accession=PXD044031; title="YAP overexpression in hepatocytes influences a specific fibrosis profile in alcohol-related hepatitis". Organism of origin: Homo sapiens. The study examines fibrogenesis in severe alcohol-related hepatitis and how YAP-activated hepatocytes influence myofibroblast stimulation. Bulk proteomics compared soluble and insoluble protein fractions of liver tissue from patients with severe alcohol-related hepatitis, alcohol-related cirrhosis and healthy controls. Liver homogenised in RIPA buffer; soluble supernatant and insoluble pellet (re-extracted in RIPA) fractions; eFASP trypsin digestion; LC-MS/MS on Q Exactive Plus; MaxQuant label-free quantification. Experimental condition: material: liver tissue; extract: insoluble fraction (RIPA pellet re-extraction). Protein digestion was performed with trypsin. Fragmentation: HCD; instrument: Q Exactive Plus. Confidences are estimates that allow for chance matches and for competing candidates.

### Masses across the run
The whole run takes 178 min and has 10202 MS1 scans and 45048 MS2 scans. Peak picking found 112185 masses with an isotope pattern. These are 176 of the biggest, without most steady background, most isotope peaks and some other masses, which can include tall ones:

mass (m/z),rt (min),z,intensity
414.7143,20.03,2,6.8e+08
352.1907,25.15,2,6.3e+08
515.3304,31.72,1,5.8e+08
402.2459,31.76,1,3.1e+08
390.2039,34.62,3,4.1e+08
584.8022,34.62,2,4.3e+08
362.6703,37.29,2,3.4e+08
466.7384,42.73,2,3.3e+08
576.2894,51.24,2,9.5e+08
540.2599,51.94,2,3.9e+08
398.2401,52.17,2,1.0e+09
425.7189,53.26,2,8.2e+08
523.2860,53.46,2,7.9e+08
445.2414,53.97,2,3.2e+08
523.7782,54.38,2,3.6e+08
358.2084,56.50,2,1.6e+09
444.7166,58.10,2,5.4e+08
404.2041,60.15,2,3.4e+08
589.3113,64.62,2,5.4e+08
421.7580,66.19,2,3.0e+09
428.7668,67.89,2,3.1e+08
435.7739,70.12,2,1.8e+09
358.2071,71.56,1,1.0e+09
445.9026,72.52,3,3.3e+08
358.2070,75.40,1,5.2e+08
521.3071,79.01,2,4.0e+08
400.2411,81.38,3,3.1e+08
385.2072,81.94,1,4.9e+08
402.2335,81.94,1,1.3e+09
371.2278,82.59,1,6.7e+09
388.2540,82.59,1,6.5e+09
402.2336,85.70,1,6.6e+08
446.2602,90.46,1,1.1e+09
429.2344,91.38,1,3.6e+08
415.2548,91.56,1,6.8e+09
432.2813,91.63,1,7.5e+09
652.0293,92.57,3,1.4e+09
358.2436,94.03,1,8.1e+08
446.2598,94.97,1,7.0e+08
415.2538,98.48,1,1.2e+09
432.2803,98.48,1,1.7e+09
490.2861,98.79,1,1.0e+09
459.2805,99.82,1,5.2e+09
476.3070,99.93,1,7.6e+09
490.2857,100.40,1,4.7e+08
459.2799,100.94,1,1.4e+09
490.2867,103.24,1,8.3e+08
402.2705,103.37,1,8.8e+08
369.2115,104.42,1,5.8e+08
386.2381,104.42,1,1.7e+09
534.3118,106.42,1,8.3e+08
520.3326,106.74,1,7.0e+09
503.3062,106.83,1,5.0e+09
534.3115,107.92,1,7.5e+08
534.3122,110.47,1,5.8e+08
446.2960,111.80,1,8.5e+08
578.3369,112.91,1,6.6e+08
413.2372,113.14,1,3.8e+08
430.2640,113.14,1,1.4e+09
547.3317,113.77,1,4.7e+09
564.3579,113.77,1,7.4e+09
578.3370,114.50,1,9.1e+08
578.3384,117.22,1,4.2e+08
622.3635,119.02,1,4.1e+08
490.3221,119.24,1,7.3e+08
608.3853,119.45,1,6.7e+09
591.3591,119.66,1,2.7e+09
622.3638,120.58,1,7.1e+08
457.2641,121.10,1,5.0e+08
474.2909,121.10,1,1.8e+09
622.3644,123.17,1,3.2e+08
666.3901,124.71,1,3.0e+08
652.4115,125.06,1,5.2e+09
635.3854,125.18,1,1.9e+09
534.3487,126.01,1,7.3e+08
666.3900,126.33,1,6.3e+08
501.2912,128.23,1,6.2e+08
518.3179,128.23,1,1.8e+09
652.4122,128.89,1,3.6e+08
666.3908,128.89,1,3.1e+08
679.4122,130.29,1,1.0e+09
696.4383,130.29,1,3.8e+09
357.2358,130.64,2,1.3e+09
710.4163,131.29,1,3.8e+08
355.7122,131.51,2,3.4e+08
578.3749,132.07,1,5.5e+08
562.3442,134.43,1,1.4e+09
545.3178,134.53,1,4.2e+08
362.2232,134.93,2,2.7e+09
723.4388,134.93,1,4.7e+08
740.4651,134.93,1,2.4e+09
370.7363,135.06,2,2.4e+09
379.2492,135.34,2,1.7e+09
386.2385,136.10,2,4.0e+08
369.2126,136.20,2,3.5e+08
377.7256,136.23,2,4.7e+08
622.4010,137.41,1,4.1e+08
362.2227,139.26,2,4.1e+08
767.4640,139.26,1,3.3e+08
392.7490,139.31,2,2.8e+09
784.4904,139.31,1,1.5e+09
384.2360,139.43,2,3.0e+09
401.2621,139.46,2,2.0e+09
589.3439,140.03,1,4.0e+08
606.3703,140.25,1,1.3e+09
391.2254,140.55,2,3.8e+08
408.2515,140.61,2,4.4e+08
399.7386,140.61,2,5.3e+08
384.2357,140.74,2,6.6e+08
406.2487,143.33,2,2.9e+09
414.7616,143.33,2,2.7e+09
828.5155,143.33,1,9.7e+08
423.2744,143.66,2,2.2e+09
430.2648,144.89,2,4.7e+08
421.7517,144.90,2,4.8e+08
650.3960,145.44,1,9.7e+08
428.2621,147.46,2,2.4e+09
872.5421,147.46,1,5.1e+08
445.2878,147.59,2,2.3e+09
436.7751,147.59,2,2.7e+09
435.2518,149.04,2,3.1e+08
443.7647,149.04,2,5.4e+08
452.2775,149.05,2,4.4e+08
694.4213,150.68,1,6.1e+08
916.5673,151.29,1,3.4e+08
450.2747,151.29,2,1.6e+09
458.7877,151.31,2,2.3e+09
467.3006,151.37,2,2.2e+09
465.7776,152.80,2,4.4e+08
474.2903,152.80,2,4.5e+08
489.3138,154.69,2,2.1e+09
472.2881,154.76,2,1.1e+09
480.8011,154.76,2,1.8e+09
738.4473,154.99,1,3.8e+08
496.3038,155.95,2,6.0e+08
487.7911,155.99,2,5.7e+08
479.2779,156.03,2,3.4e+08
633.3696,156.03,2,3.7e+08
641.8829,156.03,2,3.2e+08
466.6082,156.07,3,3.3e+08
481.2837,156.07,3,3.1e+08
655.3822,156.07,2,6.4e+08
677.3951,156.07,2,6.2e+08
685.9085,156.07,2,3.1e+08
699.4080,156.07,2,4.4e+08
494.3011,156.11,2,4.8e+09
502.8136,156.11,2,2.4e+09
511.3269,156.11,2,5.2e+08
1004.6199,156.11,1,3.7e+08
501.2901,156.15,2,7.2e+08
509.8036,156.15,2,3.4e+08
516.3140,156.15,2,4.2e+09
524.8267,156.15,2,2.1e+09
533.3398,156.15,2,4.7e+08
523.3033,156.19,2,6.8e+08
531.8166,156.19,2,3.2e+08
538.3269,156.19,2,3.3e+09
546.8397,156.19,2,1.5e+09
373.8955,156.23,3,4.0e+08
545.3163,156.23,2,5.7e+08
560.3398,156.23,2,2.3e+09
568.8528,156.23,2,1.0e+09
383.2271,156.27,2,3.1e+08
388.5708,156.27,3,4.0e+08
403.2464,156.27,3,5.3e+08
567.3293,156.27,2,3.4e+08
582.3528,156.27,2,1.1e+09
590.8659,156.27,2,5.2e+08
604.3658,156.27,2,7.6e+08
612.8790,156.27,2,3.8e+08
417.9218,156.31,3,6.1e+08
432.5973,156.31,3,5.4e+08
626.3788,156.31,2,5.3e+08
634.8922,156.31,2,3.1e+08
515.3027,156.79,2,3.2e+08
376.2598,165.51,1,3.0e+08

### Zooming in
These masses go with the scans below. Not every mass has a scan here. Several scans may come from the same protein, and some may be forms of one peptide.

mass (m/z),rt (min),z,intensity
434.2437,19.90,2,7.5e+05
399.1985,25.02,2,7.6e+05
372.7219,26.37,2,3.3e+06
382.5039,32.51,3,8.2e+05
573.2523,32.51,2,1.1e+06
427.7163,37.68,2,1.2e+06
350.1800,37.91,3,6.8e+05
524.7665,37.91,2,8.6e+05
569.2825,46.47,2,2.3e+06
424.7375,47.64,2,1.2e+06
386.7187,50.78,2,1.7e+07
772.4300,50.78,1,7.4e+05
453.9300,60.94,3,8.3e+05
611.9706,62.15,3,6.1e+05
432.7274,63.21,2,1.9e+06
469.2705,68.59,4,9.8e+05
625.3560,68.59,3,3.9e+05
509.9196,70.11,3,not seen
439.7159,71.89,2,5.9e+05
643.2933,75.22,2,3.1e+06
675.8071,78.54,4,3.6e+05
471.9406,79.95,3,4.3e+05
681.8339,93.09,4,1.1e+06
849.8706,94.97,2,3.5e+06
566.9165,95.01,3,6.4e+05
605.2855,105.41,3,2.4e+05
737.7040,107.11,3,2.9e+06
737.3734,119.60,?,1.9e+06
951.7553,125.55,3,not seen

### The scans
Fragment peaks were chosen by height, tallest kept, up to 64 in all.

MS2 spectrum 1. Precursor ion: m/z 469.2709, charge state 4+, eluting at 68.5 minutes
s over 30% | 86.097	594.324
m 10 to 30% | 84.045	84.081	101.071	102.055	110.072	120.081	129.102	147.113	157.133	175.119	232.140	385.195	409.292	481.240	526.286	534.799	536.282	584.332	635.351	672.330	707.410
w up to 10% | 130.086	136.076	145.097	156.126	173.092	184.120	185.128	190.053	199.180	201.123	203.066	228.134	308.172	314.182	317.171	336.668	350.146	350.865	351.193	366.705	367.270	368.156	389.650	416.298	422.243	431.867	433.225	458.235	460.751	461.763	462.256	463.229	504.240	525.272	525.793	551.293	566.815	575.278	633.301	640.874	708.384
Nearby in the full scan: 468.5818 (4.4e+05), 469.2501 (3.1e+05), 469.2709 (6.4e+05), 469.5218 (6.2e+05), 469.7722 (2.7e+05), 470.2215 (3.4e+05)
Identified fragments: 175.119 (y1) | 232.140 (y2) | 458.235 (y4) | 422.243 (y7(2+)) | 314.182 (y8(3+)) | 534.799 (y9(2+)) | 584.332 (y10(2+)) | 640.874 (y11(2+)) | 368.156 (b3) | 481.240 (b4) | 594.324 (b5) | 707.410 (b6) | 566.815 (b10(2+)) | 461.763 (y8-18(2+)) | 462.256 (y8-17(2+)) | 525.793 (y9-18(2+)) | 526.286 (y9-17(2+)) | 350.146 (b3-18) | 463.229 (b4-18) | 102.055 (a1) | 228.134 (int(VQ)) | 84.045 (imm(E-18)) | 84.081 (imm(K-17)) | 86.097 (imm(L/I)) | 101.071 (imm(Q)) | 110.072 (imm(H))
Proposed sequence: [Acetyl]-SHTILLVQPTKRPEGR (prob. 0.99)
Probably co-isolated: GIHVEVPPAEAER, charge 3, m/z 468.58; its peaks: 308.172 (b3) | 504.240 (y4) | 536.282 (b5) | 575.278 (y5) | 635.351 (b6) | 672.330 (y6)

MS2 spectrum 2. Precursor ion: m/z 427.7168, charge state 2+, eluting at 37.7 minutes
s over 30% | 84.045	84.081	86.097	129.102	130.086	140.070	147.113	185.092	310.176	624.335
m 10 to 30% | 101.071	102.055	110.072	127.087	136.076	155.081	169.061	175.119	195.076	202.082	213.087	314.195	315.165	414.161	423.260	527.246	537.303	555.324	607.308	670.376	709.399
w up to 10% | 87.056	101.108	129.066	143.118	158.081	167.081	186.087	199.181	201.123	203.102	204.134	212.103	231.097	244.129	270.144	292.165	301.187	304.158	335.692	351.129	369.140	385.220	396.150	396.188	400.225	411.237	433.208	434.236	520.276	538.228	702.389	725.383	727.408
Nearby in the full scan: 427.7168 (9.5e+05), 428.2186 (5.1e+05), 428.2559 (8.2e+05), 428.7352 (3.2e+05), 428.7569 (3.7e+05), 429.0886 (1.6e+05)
Identified fragments: 147.113 (y1) | 310.176 (y2) | 423.260 (y3) | 537.303 (y4) | 624.335 (y5) | 725.383 (y6) | 231.097 (b2) | 129.102 (y1-18) | 130.086 (y1-17) | 292.165 (y2-18) | 520.276 (y4-17) | 607.308 (y5-17) | 304.158 (y5-17(2+)) | 213.087 (b2-18) | 414.161 (b4-18) | 527.246 (b5-18) | 102.055 (a1) | 203.102 (a2) | 202.082 (int(SN)) | 315.165 (int(SNL)) | 84.045 (imm(E-18)) | 84.081 (imm(K-17)) | 86.097 (imm(L/I)) | 87.056 (imm(N)) | 101.108 (imm(K)) | 136.076 (imm(Y))
Proposed sequence: ETSNLYK (prob. 0.99)
Probably co-isolated: LRDLGPGK, charge 2, m/z 428.26; its peaks: 204.134 (y2) | 301.187 (y3) | 385.220 (b3) | 555.324 (b5) | 709.399 (b7)

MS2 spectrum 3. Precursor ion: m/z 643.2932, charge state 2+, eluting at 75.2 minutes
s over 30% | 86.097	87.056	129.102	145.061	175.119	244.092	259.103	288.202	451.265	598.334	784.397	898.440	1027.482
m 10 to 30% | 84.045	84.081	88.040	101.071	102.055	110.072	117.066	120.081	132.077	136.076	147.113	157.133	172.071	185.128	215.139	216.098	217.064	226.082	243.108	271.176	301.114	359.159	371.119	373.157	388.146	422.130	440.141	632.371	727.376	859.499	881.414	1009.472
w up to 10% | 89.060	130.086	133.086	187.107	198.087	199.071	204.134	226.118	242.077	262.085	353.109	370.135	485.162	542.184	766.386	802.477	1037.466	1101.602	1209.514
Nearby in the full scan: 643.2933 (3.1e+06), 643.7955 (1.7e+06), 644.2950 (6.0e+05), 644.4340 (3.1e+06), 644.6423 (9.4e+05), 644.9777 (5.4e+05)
Identified fragments: 175.119 (y1) | 288.202 (y2) | 451.265 (y3) | 598.334 (y4) | 727.376 (y5) | 784.397 (y6) | 898.440 (y7) | 1027.482 (y8) | 145.061 (b2) | 259.103 (b3) | 388.146 (b4) | 271.176 (y2-17) | 766.386 (y6-18) | 881.414 (y7-17) | 1009.472 (y8-18) | 242.077 (b3-17) | 370.135 (b4-18) | 371.119 (b4-17) | 485.162 (b5-17) | 542.184 (b6-17) | 117.066 (a2) | 172.071 (int(GN)) | 216.098 (int(NE-28)) | 226.082 (int(NE-18)) | 244.092 (int(NE)) | 301.114 (int(GNE)) | 84.045 (imm(E-18)) | 86.097 (imm(L/I)) | 87.056 (imm(N)) | 102.055 (imm(E)) | 120.081 (imm(F)) | 136.076 (imm(Y))
Proposed sequence: SGNENGEFYLR (prob. 0.99)

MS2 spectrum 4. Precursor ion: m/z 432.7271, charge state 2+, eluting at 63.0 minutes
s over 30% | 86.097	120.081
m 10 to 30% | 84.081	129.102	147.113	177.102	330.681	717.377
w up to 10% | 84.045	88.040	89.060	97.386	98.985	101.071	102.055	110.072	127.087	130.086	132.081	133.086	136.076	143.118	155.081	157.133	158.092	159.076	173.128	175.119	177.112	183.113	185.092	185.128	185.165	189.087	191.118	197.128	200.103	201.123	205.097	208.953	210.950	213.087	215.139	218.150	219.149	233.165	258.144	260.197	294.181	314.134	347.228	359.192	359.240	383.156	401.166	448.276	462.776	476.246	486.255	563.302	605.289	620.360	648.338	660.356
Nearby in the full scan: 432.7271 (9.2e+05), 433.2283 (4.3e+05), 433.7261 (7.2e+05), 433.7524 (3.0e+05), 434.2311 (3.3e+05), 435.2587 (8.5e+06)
Identified fragments: 147.113 (y1) | 260.197 (y2) | 347.228 (y3) | 448.276 (y4) | 563.302 (y5) | 660.356 (y6) | 330.681 (y6(2+)) | 717.377 (y7) | 359.192 (y7(2+)) | 205.097 (b2) | 129.102 (y1-18) | 130.086 (y1-17) | 177.102 (a2) | 127.087 (int(GP-28)) | 155.081 (int(GP)) | 173.128 (int(SL-28)) | 183.113 (int(SL-18)) | 185.092 (int(PD-28)) | 189.087 (int(TS)) | 201.123 (int(SL)) | 213.087 (int(PD)) | 314.134 (int(PDT)) | 401.166 (int(PDTS)) | 84.081 (imm(K-17)) | 86.097 (imm(L/I)) | 88.040 (imm(D)) | 120.081 (imm(F))
Proposed sequence: FGPDTSLK (prob. 0.99)

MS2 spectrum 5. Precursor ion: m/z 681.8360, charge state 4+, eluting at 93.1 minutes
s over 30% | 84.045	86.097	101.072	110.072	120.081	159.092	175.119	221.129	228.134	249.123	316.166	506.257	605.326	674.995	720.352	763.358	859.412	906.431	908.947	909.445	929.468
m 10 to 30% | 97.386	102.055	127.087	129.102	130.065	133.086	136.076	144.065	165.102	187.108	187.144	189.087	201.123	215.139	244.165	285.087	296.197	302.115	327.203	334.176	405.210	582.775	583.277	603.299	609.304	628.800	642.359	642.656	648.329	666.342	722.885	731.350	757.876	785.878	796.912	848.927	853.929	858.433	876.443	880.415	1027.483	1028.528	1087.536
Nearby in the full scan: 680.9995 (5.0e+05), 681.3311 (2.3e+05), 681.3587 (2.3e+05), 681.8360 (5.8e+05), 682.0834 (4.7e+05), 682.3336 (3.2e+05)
Identified fragments: 175.119 (y1) | 405.210 (y3) | 506.257 (y4) | 605.326 (y5) | 720.352 (y6) | 906.431 (y7) | 249.123 (b2) | 334.176 (b9(3+)) | 909.445 (b17(2+)) | 221.129 (a2) | 187.108 (int(VS)) | 201.123 (int(VT)) | 302.115 (int(WD)) | 84.045 (imm(E-18)) | 101.072 (imm(Q)) | 102.055 (imm(E)) | 110.072 (imm(H)) | 120.081 (imm(F)) | 159.092 (imm(W))
Proposed sequence: TFVSSVNKHPDFATTGQWDVTTER as its M+1 isotope (prob. 0.90)

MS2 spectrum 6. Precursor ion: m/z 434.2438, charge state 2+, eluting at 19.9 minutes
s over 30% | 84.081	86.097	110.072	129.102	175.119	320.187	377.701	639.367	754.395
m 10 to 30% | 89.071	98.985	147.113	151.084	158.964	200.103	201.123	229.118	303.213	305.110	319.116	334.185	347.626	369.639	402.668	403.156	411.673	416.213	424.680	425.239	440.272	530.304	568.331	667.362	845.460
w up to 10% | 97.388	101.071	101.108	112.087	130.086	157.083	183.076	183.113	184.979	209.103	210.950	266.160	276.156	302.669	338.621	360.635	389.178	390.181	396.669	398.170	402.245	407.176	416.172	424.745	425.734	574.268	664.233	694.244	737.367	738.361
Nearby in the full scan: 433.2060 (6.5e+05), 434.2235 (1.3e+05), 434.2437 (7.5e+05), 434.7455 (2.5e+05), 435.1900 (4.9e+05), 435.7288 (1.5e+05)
Identified fragments: 175.119 (y1) | 303.213 (y2) | 440.272 (y3) | 568.331 (y4) | 639.367 (y5) | 320.187 (y5(2+)) | 754.395 (y6) | 377.701 (y6(2+)) | 229.118 (b2) | 276.156 (y4-17(2+)) | 737.367 (y6-17) | 201.123 (a2) | 425.239 (precursor-18(2+)) | 425.734 (precursor-17(2+)) | 200.103 (int(AQ)) | 266.160 (int(HK)) | 84.081 (imm(K-17)) | 86.097 (imm(L/I)) | 101.071 (imm(Q)) | 101.108 (imm(K)) | 110.072 (imm(H)) | 112.087 (imm(R-17))
Proposed sequence: IDAQHKR (prob. 0.99)

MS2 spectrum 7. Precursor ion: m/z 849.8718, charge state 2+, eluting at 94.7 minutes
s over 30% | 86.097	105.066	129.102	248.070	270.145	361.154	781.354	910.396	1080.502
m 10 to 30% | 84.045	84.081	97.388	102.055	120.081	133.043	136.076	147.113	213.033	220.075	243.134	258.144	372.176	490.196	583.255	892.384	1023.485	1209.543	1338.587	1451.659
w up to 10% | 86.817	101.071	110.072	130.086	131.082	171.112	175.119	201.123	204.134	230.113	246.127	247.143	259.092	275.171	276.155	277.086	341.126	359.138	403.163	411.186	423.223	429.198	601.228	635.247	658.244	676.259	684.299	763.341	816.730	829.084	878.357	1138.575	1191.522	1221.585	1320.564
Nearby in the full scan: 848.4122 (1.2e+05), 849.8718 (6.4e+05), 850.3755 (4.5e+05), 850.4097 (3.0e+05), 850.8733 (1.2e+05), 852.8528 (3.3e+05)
Identified fragments: 147.113 (y1) | 276.155 (y2) | 423.223 (y3) | 583.255 (y4) | 684.299 (y5) | 781.354 (y6) | 910.396 (y7) | 1023.485 (y8) | 1080.502 (y9) | 1209.543 (y10) | 1338.587 (y11) | 1451.659 (y12) | 248.070 (b2) | 361.154 (b3) | 490.196 (b4) | 676.259 (b6) | 129.102 (y1-18) | 130.086 (y1-17) | 258.144 (y2-18) | 763.341 (y6-18) | 892.384 (y7-18) | 601.228 (b5-18) | 658.244 (b6-18) | 220.075 (a2) | 171.112 (int(GL)) | 243.134 (int(LE)) | 259.092 (int(EE)) | 341.126 (int(PTC[Carbamidomethyl]-18)) | 359.138 (int(PTC[Carbamidomethyl])) | 372.176 (int(LEE)) | 403.163 (int(C[Carbamidomethyl]LE)) | 429.198 (int(LEEG)) | 635.247 (int(PTC[Carbamidomethyl]FE)) | 84.045 (imm(E-18)) | 84.081 (imm(K-17)) | 86.097 (imm(L/I)) | 102.055 (imm(E)) | 120.081 (imm(F)) | 133.043 (imm(C(cam)))
Proposed sequence: SC[Carbamidomethyl]LEEGLEPTC[Carbamidomethyl]FEK (prob. 0.99)

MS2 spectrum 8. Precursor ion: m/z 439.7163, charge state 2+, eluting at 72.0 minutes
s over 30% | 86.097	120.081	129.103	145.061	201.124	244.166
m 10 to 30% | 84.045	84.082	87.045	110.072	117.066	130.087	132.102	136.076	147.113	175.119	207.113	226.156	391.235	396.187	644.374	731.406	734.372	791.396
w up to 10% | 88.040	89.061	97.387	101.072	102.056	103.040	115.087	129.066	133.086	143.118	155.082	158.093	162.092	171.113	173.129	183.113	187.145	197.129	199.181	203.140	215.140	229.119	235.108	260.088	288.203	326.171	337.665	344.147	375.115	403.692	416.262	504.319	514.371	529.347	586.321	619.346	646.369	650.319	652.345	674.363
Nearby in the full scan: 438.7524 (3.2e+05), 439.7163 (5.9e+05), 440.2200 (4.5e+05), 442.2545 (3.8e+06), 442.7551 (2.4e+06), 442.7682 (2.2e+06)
Identified fragments: 147.113 (y1) | 244.166 (y2) | 391.235 (y3) | 504.319 (y4) | 619.346 (y5) | 734.372 (y6) | 791.396 (y7) | 145.061 (b2) | 260.088 (b3) | 375.115 (b4) | 129.103 (y1-18) | 130.087 (y1-17) | 226.156 (y2-18) | 117.066 (a2) | 201.124 (int(DL-28)) | 229.119 (int(DL)) | 344.147 (int(DDL)) | 84.082 (imm(K-17)) | 86.097 (imm(L/I)) | 88.040 (imm(D)) | 120.081 (imm(F))
Proposed sequence: SGDDLFPK (prob. 0.99)

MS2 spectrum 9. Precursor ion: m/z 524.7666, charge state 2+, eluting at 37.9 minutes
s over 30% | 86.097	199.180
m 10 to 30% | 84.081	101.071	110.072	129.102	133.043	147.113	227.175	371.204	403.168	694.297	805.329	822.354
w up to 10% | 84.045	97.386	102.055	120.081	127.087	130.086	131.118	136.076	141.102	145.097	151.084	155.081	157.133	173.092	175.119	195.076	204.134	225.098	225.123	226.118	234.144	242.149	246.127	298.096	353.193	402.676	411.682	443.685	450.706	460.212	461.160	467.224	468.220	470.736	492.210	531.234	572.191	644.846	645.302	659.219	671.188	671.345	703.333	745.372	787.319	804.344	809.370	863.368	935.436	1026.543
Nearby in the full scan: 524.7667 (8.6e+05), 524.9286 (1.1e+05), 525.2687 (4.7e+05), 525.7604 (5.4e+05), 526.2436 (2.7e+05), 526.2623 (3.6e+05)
Identified fragments: 147.113 (y1) | 234.144 (y2) | 371.204 (y3) | 531.234 (y4) | 694.297 (y5) | 822.354 (y6) | 411.682 (y6(2+)) | 935.436 (y7) | 468.220 (y7(2+)) | 227.175 (b2) | 129.102 (y1-18) | 130.086 (y1-17) | 353.193 (y3-18) | 804.344 (y6-18) | 805.329 (y6-17) | 402.676 (y6-18(2+)) | 403.168 (y6-17(2+)) | 199.180 (a2) | 225.098 (int(HS)) | 242.149 (int(IQ)) | 298.096 (int(C[Carbamidomethyl]H)) | 461.160 (int(YC[Carbamidomethyl]H)) | 84.045 (imm(Q-17)) | 84.081 (imm(K-17)) | 86.097 (imm(L/I)) | 101.071 (imm(Q)) | 110.072 (imm(H)) | 133.043 (imm(C(cam))) | 136.076 (imm(Y))
Proposed sequence: LIQYC[Carbamidomethyl]HSK (prob. 0.99)

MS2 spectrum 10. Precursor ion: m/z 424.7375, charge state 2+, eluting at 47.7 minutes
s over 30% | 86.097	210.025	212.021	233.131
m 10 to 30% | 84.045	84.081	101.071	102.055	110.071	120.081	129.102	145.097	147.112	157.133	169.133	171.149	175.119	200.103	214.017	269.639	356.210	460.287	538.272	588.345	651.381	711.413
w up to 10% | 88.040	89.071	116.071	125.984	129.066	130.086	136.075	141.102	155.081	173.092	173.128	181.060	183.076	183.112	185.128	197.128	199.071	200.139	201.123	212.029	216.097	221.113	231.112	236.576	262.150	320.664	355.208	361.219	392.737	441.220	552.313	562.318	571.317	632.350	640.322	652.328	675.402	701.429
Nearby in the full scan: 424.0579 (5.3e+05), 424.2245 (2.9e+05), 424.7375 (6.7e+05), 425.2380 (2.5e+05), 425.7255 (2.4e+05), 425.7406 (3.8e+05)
Identified fragments: 175.119 (y1) | 262.150 (y2) | 361.219 (y3) | 460.287 (y4) | 588.345 (y5) | 701.429 (y6) | 571.317 (y5-17) | 197.128 (b2-64) | 233.131 (a2) | 392.737 (precursor-64(2+)) | 84.045 (imm(Q-17)) | 86.097 (imm(L/I)) | 101.071 (imm(Q))
Proposed sequence: M[Oxidation]IQVVSR (prob. 0.99)

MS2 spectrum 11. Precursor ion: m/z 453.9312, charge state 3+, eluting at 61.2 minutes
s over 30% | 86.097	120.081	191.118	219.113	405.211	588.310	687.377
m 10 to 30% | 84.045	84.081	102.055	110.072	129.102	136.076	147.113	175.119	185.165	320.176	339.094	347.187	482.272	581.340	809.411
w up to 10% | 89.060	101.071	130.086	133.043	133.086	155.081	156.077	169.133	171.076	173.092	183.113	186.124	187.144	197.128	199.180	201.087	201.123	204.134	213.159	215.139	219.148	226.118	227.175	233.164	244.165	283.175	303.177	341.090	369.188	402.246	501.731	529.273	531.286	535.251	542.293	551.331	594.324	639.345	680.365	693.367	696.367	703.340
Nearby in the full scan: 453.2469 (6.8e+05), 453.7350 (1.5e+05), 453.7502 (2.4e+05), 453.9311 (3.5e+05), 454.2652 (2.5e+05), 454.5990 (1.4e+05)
Identified fragments: 147.113 (y1) | 244.165 (y2) | 191.118 (y3(2+)) | 551.331 (y5) | 369.188 (b3) | 482.272 (b4) | 581.340 (b5) | 129.102 (y1-18) | 130.086 (y1-17) | 84.045 (imm(E-18)) | 84.081 (imm(K-17)) | 86.097 (imm(L/I)) | 102.055 (imm(E)) | 110.072 (imm(H))
Proposed sequence: RPDLVVEVAHPK (prob. 0.99)
Probably co-isolated: AFVGEVGAR, charge 2, m/z 453.25; its peaks: 175.119 (y1) | 219.113 (b2) | 303.177 (y3) | 402.246 (y4) | 531.286 (y5) | 588.310 (y6) | 687.377 (y7)

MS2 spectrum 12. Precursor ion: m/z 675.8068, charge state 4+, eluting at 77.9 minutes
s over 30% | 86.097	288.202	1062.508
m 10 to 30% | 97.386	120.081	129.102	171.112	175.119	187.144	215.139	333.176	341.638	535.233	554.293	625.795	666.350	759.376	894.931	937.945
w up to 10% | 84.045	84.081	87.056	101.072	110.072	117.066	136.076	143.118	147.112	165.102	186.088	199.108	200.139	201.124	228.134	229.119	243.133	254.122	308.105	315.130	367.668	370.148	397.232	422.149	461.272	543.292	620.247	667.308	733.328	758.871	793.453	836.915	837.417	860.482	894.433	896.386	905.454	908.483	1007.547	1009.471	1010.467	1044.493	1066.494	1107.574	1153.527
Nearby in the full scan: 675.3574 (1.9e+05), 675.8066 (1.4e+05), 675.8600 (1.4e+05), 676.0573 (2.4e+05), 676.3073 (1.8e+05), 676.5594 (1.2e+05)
Identified fragments: 147.112 (y1) | 333.176 (y3) | 461.272 (y4) | 860.482 (y8) | 1007.547 (y9) | 758.871 (y13(2+)) | 836.915 (y15(2+)) | 894.433 (y16(2+)) | 937.945 (y17(2+)) | 308.105 (b2) | 422.149 (b3) | 535.233 (b4) | 129.102 (y1-18) | 84.045 (imm(E-18)) | 84.081 (imm(K-17)) | 86.097 (imm(L/I)) | 87.056 (imm(N)) | 101.072 (imm(Q)) | 110.072 (imm(H)) | 120.081 (imm(F)) | 837.417 (y15(2+) 13C) | 894.931 (y16(2+) 13C)
Proposed sequence: FC[Carbamidomethyl]NIM[Oxidation]GSSN[Deamidated]GVDQEHFSNVVKGEK (prob. 0.98)

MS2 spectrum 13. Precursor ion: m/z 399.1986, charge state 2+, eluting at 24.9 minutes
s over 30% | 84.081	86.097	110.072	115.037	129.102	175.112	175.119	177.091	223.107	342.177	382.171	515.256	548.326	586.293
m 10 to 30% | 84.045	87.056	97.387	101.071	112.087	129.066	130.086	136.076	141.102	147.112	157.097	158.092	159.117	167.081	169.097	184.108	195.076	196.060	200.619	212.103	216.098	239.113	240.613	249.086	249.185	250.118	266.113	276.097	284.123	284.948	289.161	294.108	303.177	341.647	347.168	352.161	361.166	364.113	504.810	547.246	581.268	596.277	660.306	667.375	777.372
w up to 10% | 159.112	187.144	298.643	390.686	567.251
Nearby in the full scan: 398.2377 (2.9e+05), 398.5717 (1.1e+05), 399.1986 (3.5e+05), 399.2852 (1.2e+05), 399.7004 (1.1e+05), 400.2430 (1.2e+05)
Identified fragments: 175.119 (y1) | 303.177 (y2) | 515.256 (y4) | 586.293 (y5) | 342.177 (y6(2+)) | 212.103 (b2) | 158.092 (y1-17) | 195.076 (b2-17) | 266.113 (b3-17) | 87.056 (a1) | 184.108 (a2) | 390.686 (precursor-17(2+)) | 284.123 (int(PAD)) | 84.045 (imm(Q-17)) | 101.071 (imm(Q)) | 112.087 (imm(R-17))
Proposed sequence: NPADPQR (prob. 0.95)

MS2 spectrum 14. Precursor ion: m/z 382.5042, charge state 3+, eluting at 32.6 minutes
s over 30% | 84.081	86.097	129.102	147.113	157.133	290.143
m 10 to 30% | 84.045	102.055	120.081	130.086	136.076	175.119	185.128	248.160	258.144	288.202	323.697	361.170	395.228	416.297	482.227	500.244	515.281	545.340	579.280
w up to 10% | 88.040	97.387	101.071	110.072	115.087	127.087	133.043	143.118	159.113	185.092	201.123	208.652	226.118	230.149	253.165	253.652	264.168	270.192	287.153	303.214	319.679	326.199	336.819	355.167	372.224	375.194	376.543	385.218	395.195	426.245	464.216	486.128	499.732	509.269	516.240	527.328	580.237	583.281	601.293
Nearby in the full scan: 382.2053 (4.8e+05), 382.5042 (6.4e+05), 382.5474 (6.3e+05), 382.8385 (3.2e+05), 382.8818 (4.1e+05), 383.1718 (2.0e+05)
Identified fragments: 147.113 (y1) | 248.160 (y2) | 395.228 (y3) | 319.679 (y5(2+)) | 464.216 (y7(2+)) | 499.732 (y8(2+)) | 129.102 (y1-18) | 130.086 (y1-17) | 230.149 (y2-18) | 253.652 (y4-17(2+)) | 375.194 (y6-18(2+)) | 361.170 (precursor-64(3+)) | 84.045 (imm(E-18)) | 84.081 (imm(K-17)) | 88.040 (imm(D)) | 102.055 (imm(E)) | 120.081 (imm(F)) | 133.043 (imm(C(cam)))
Proposed sequence: M[Oxidation]AC[Carbamidomethyl]EDKFTK (prob. 0.90)
Probably co-isolated: LRDDTELRK, charge 3, m/z 382.55; its peaks: 270.192 (b2) | 303.214 (y2) | 385.218 (b3) | 416.297 (y3) | 500.244 (b4) | 545.340 (y4) | 601.293 (b5)

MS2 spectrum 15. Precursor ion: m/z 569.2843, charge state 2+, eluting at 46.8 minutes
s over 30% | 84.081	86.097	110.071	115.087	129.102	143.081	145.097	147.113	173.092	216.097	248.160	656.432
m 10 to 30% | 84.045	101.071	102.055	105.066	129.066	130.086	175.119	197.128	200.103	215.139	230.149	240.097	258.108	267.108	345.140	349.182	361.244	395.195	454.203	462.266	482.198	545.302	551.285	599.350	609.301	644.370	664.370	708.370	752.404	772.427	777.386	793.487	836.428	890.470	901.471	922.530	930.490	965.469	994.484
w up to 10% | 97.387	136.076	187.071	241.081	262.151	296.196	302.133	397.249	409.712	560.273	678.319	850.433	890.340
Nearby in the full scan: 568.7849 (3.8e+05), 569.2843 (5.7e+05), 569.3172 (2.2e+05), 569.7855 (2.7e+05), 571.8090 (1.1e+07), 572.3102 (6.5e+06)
Identified fragments: 175.119 (y1) | 262.151 (y2) | 349.182 (y3) | 462.266 (y4) | 609.301 (y5) | 708.370 (y6) | 836.428 (y7) | 965.469 (y8) | 173.092 (b2) | 302.133 (b3) | 545.302 (y5-64) | 644.370 (y6-64) | 772.427 (y7-64) | 409.712 (y7-18(2+)) | 901.471 (y8-64) | 145.097 (a2) | 560.273 (precursor-18(2+)) | 84.045 (imm(E-18)) | 86.097 (imm(L/I)) | 101.071 (imm(Q)) | 102.055 (imm(E))
Proposed sequence: TAEQVM[Oxidation]ISSR (prob. 0.99)

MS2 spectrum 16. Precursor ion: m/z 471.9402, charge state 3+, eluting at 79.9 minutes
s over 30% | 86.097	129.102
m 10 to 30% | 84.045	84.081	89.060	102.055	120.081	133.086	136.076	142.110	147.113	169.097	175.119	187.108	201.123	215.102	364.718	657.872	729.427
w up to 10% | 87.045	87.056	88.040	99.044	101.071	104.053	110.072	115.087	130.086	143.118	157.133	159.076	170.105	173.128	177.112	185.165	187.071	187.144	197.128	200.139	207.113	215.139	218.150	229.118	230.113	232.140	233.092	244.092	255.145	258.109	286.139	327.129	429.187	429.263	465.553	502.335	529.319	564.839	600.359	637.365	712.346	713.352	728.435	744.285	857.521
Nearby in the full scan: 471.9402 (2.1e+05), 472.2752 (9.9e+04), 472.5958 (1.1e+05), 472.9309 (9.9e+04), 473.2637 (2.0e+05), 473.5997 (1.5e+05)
Identified fragments: 147.113 (y1) | 218.150 (y2) | 729.427 (y7) | 857.521 (y8) | 429.263 (y8(2+)) | 529.319 (y10(2+)) | 564.839 (y11(2+)) | 600.359 (y12(2+)) | 657.872 (y13(2+)) | 215.102 (b2) | 286.139 (b3) | 129.102 (y1-18) | 130.086 (y1-17) | 200.139 (y2-18) | 201.123 (y2-17) | 187.108 (a2) | 230.113 (int(AAS)) | 258.109 (int(DAA)) | 84.081 (imm(K-17)) | 86.097 (imm(L/I)) | 87.056 (imm(N)) | 88.040 (imm(D))
Proposed sequence: VDAASLKGLNNLAK (prob. 0.99)

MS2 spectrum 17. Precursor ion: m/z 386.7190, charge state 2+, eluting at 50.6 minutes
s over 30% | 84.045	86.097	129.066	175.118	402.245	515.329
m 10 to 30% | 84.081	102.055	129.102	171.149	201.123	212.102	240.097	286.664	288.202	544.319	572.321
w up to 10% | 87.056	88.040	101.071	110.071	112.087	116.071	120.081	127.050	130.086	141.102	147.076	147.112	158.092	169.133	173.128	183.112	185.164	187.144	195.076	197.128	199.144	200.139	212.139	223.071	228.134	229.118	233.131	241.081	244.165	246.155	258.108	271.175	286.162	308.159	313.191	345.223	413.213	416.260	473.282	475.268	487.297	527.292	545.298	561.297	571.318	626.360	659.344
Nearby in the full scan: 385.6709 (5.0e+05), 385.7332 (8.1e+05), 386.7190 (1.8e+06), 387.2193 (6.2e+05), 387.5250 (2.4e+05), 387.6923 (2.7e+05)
Identified fragments: 175.118 (y1) | 288.202 (y2) | 345.223 (y3) | 402.245 (y4) | 473.282 (y5) | 544.319 (y6) | 659.344 (y7) | 229.118 (b2) | 158.092 (y1-17) | 271.175 (y2-17) | 527.292 (y6-17) | 201.123 (a2) | 228.134 (int(GGL)) | 258.108 (int(DAA)) | 86.097 (imm(L/I)) | 88.040 (imm(D)) | 112.087 (imm(R-17))
Proposed sequence: LDAAGGLR (prob. 0.99)

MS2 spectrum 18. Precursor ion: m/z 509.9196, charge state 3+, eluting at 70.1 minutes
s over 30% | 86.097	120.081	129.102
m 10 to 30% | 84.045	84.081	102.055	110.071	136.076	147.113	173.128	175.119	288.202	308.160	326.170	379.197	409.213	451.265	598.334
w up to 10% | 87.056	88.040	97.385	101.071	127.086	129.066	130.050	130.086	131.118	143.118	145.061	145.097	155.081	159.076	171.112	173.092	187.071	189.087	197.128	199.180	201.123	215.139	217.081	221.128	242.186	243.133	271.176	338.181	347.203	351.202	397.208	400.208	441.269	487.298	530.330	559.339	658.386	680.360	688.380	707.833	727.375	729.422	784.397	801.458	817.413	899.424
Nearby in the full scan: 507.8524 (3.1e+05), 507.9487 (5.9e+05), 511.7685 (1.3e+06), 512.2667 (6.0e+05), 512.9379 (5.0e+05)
Compared with scan 3, this peptide measures about 242.17 Da heavier. The peaks in common include scan 3's y1, y2, y3, y4, y5 and y6.
Identified fragments: 175.119 (y1) | 288.202 (y2) | 451.265 (y3) | 598.334 (y4) | 727.375 (y5) | 784.397 (y6) | 899.424 (y7) | 707.833 (y12(2+)) | 242.186 (b2) | 271.176 (y2-17) | 84.045 (imm(E-18)) | 84.081 (imm(K-17)) | 86.097 (imm(L/I)) | 87.056 (imm(N)) | 102.055 (imm(E)) | 120.081 (imm(F)) | 136.076 (imm(Y))
Proposed sequence: IKSGNEN[Deamidated]GEFYLR (prob. 0.98)

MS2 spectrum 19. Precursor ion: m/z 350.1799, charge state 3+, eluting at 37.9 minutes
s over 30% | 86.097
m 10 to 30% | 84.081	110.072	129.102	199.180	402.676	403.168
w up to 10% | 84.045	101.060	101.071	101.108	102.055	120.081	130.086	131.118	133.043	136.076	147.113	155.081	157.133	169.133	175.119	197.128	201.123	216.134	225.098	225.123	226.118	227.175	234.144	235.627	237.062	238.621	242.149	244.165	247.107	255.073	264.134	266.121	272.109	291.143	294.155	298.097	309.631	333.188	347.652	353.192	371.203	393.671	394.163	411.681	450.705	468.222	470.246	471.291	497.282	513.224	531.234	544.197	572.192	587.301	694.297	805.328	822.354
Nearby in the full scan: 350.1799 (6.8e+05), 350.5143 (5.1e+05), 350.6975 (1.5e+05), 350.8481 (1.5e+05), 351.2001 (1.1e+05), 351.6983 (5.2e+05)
Same neutral mass as scan 9, in a different charge state and at about the same time. Shared peaks include that scan's y1, y2, y3, y4, y5, y6, y6(2+) and y7(2+).
Identified fragments: 147.113 (y1) | 234.144 (y2) | 371.203 (y3) | 531.234 (y4) | 266.121 (y4(2+)) | 694.297 (y5) | 347.652 (y5(2+)) | 822.354 (y6) | 411.681 (y6(2+)) | 468.222 (y7(2+)) | 227.175 (b2) | 129.102 (y1-18) | 130.086 (y1-17) | 216.134 (y2-18) | 353.192 (y3-18) | 513.224 (y4-18) | 805.328 (y6-17) | 402.676 (y6-18(2+)) | 403.168 (y6-17(2+)) | 199.180 (a2) | 225.098 (int(HS)) | 242.149 (int(IQ)) | 298.097 (int(C[Carbamidomethyl]H)) | 84.045 (imm(Q-17)) | 84.081 (imm(K-17)) | 86.097 (imm(L/I)) | 101.071 (imm(Q)) | 101.108 (imm(K)) | 110.072 (imm(H)) | 133.043 (imm(C(cam))) | 136.076 (imm(Y))
Proposed sequence: LIQYC[Carbamidomethyl]HSK (prob. 0.99)

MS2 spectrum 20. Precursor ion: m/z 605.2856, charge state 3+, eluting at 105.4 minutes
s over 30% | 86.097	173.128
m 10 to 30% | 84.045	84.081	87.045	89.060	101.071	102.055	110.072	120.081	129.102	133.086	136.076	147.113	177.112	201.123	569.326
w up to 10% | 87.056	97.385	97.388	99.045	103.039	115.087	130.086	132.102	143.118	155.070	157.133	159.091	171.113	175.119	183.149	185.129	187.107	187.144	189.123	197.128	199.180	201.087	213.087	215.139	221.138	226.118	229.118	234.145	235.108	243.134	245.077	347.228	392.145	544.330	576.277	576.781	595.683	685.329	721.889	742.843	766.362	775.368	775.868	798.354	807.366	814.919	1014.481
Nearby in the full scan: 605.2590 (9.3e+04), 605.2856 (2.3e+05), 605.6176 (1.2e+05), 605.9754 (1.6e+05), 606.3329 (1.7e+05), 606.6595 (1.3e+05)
Identified fragments: 147.113 (y1) | 234.145 (y2) | 347.228 (y3) | 1014.481 (y9) | 576.277 (y10(2+)) | 685.329 (y12(2+)) | 742.843 (y13(2+)) | 807.366 (y14(2+)) | 201.123 (b2) | 129.102 (y1-18) | 130.086 (y1-17) | 775.368 (y14-64(2+)) | 798.354 (y14-18(2+)) | 173.128 (a2) | 157.133 (int(AL-28)) | 185.129 (int(AL)) | 215.139 (int(IE-28)) | 235.108 (int(SF)) | 243.134 (int(IE)) | 245.077 (int(ED)) | 392.145 (int(EDF)) | 84.045 (imm(E-18)) | 84.081 (imm(K-17)) | 86.097 (imm(L/I)) | 101.071 (imm(Q)) | 102.055 (imm(E)) | 110.072 (imm(H)) | 120.081 (imm(F)) | 576.781 (y10(2+) 13C) | 775.868 (y14-64(2+) 13C)
Proposed sequence: SIEDFAHSSFQM[Oxidation]ALSK (prob. 0.99)

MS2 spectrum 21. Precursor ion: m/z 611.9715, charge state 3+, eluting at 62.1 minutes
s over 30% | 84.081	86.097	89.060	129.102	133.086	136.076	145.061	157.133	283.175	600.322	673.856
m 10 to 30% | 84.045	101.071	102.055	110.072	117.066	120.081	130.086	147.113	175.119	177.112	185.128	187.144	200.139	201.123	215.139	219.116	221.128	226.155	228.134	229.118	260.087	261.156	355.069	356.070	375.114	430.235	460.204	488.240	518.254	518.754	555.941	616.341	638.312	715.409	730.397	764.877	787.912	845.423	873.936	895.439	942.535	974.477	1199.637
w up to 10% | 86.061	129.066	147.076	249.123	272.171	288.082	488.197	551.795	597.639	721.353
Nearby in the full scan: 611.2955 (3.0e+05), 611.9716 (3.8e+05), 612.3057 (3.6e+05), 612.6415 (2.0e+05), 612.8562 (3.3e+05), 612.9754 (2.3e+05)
Against scan 8, this peptide measures about 955.47 Da heavier. Recurring here: scan 8's b2, b3, b4 and y1. Moved by the same mass: that scan's y2 to 1199.637 (y12 here).
Identified fragments: 147.113 (y1) | 261.156 (y3) | 616.341 (y7) | 430.235 (y9(2+)) | 551.795 (y11(2+)) | 1199.637 (y12) | 600.322 (y12(2+)) | 673.856 (y13(2+)) | 730.397 (y14(2+)) | 787.912 (y15(2+)) | 845.423 (y16(2+)) | 873.936 (y17(2+)) | 145.061 (b2) | 260.087 (b3) | 375.114 (b4) | 488.197 (b5) | 129.102 (y1-18) | 130.086 (y1-17) | 117.066 (a2) | 460.204 (a5) | 157.133 (int(AI-28)) | 185.128 (int(AI)) | 201.123 (int(DL-28)) | 226.155 (int(PK)) | 228.134 (int(IGG)) | 229.118 (int(DL)) | 288.082 (int(GDD)) | 84.081 (imm(K-17)) | 86.097 (imm(L/I)) | 120.081 (imm(F))
Proposed sequence: SGDDLFPKDDKGNAIGGK (prob. 0.99)

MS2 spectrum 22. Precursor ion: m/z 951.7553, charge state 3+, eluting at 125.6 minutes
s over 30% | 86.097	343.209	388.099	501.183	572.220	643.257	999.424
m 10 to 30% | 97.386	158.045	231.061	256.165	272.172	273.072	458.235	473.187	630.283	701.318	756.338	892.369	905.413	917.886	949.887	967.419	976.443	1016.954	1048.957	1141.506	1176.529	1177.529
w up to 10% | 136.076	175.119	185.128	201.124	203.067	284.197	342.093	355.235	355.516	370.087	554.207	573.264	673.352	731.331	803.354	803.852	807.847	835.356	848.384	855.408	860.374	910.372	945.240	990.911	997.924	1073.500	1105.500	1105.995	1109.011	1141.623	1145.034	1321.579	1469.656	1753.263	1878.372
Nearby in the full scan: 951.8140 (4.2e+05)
Identified fragments: 175.119 (y1) | 272.172 (y2) | 343.209 (y3) | 458.235 (y4) | 573.264 (y5) | 630.283 (y6) | 731.331 (b7) | 1073.500 (y11-17) | 643.257 (b6-17) | 284.197 (int(ALV)) | 86.097 (imm(L/I))
Proposed sequence: TDNELSALVVDNGSGMC[Carbamidomethyl]KAGFGGDDAPR (prob. 0.65)

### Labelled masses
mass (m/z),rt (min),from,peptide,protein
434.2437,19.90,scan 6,IDAQHKR,PCCB
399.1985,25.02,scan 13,NPADPQR,EFEMP1
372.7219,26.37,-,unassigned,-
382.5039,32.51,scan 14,M[Oxidation]AC[Carbamidomethyl]EDKFTK,AOX1
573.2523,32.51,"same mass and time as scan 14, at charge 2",M[Oxidation]AC[Carbamidomethyl]EDKFTK,AOX1
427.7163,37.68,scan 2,ETSNLYK,NIPSNAP1 (or a close relative)
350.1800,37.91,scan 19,LIQYC[Carbamidomethyl]HSK,AKR1B10 (or a close relative)
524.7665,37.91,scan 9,LIQYC[Carbamidomethyl]HSK,AKR1B10 (or a close relative)
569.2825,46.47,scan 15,TAEQVM[Oxidation]ISSR,FMO3
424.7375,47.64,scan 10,M[Oxidation]IQVVSR,AOX1
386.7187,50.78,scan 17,LDAAGGLR,ASPDH
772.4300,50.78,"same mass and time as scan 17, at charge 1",LDAAGGLR,ASPDH
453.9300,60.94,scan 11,RPDLVVEVAHPK,ASPDH
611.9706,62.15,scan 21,SGDDLFPKDDKGNAIGGK,AKR1B10
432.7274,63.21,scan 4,FGPDTSLK,BHMT2
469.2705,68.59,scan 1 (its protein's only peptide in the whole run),[Acetyl]-SHTILLVQPTKRPEGR,ERH (rests on one peptide)
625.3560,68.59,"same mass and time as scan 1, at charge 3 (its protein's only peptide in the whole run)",[Acetyl]-SHTILLVQPTKRPEGR,ERH (rests on one peptide)
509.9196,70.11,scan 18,IKSGNEN[Deamidated]GEFYLR,EFEMP1
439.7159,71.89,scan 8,SGDDLFPK,AKR1B10
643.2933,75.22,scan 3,SGNENGEFYLR,EFEMP1
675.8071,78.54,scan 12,FC[Carbamidomethyl]NIM[Oxidation]GSSN[Deamidated]GVDQEHFSNVVKGEK,TMOD3
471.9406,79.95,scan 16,VDAASLKGLNNLAK,DCN
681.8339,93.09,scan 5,TFVSSVNKHPDFATTGQWDVTTER as its M+1 isotope,FMO3
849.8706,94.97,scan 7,SC[Carbamidomethyl]LEEGLEPTC[Carbamidomethyl]FEK,FMO3
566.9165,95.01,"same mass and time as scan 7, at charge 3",SC[Carbamidomethyl]LEEGLEPTC[Carbamidomethyl]FEK,FMO3
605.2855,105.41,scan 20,SIEDFAHSSFQM[Oxidation]ALSK,IDH1
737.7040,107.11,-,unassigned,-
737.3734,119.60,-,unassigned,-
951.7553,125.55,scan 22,TDNELSALVVDNGSGMC[Carbamidomethyl]KAGFGGDDAPR (uncertain),"ACTBL2, if the peptide is right"

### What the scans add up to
- Scans 3, 13 and 18: 3 peptides of EGF-containing fibulin-like extracellular matrix protein 1 (EFEMP1, Q12805). These scans cover residues 142-148 and 428-440 of its 493 residues.
- Scans 5, 7 and 15: 3 peptides of Flavin-containing monooxygenase 3 (FMO3, P31513). These scans cover residues 20-33, 108-131 and 206-215 of its 532 residues.
- Scans 8, 9, 19 and 21: 3 peptides of Aldo-keto reductase family 1 member B10 (AKR1B10, O60218). These scans cover residues 118-135 and 196-203 of its 316 residues. 1 of the peptides could also come from a close relative.
- Scans 10 and 14: 2 peptides of Aldehyde oxidase (AOX1, Q06278). These scans cover residues 1055-1061 and 1313-1321 of its 1338 residues.
- Scans 11 and 17: 2 peptides of Aspartate dehydrogenase domain-containing protein (ASPDH, A6ND91). These scans cover residues 67-78 and 137-144 of its 283 residues.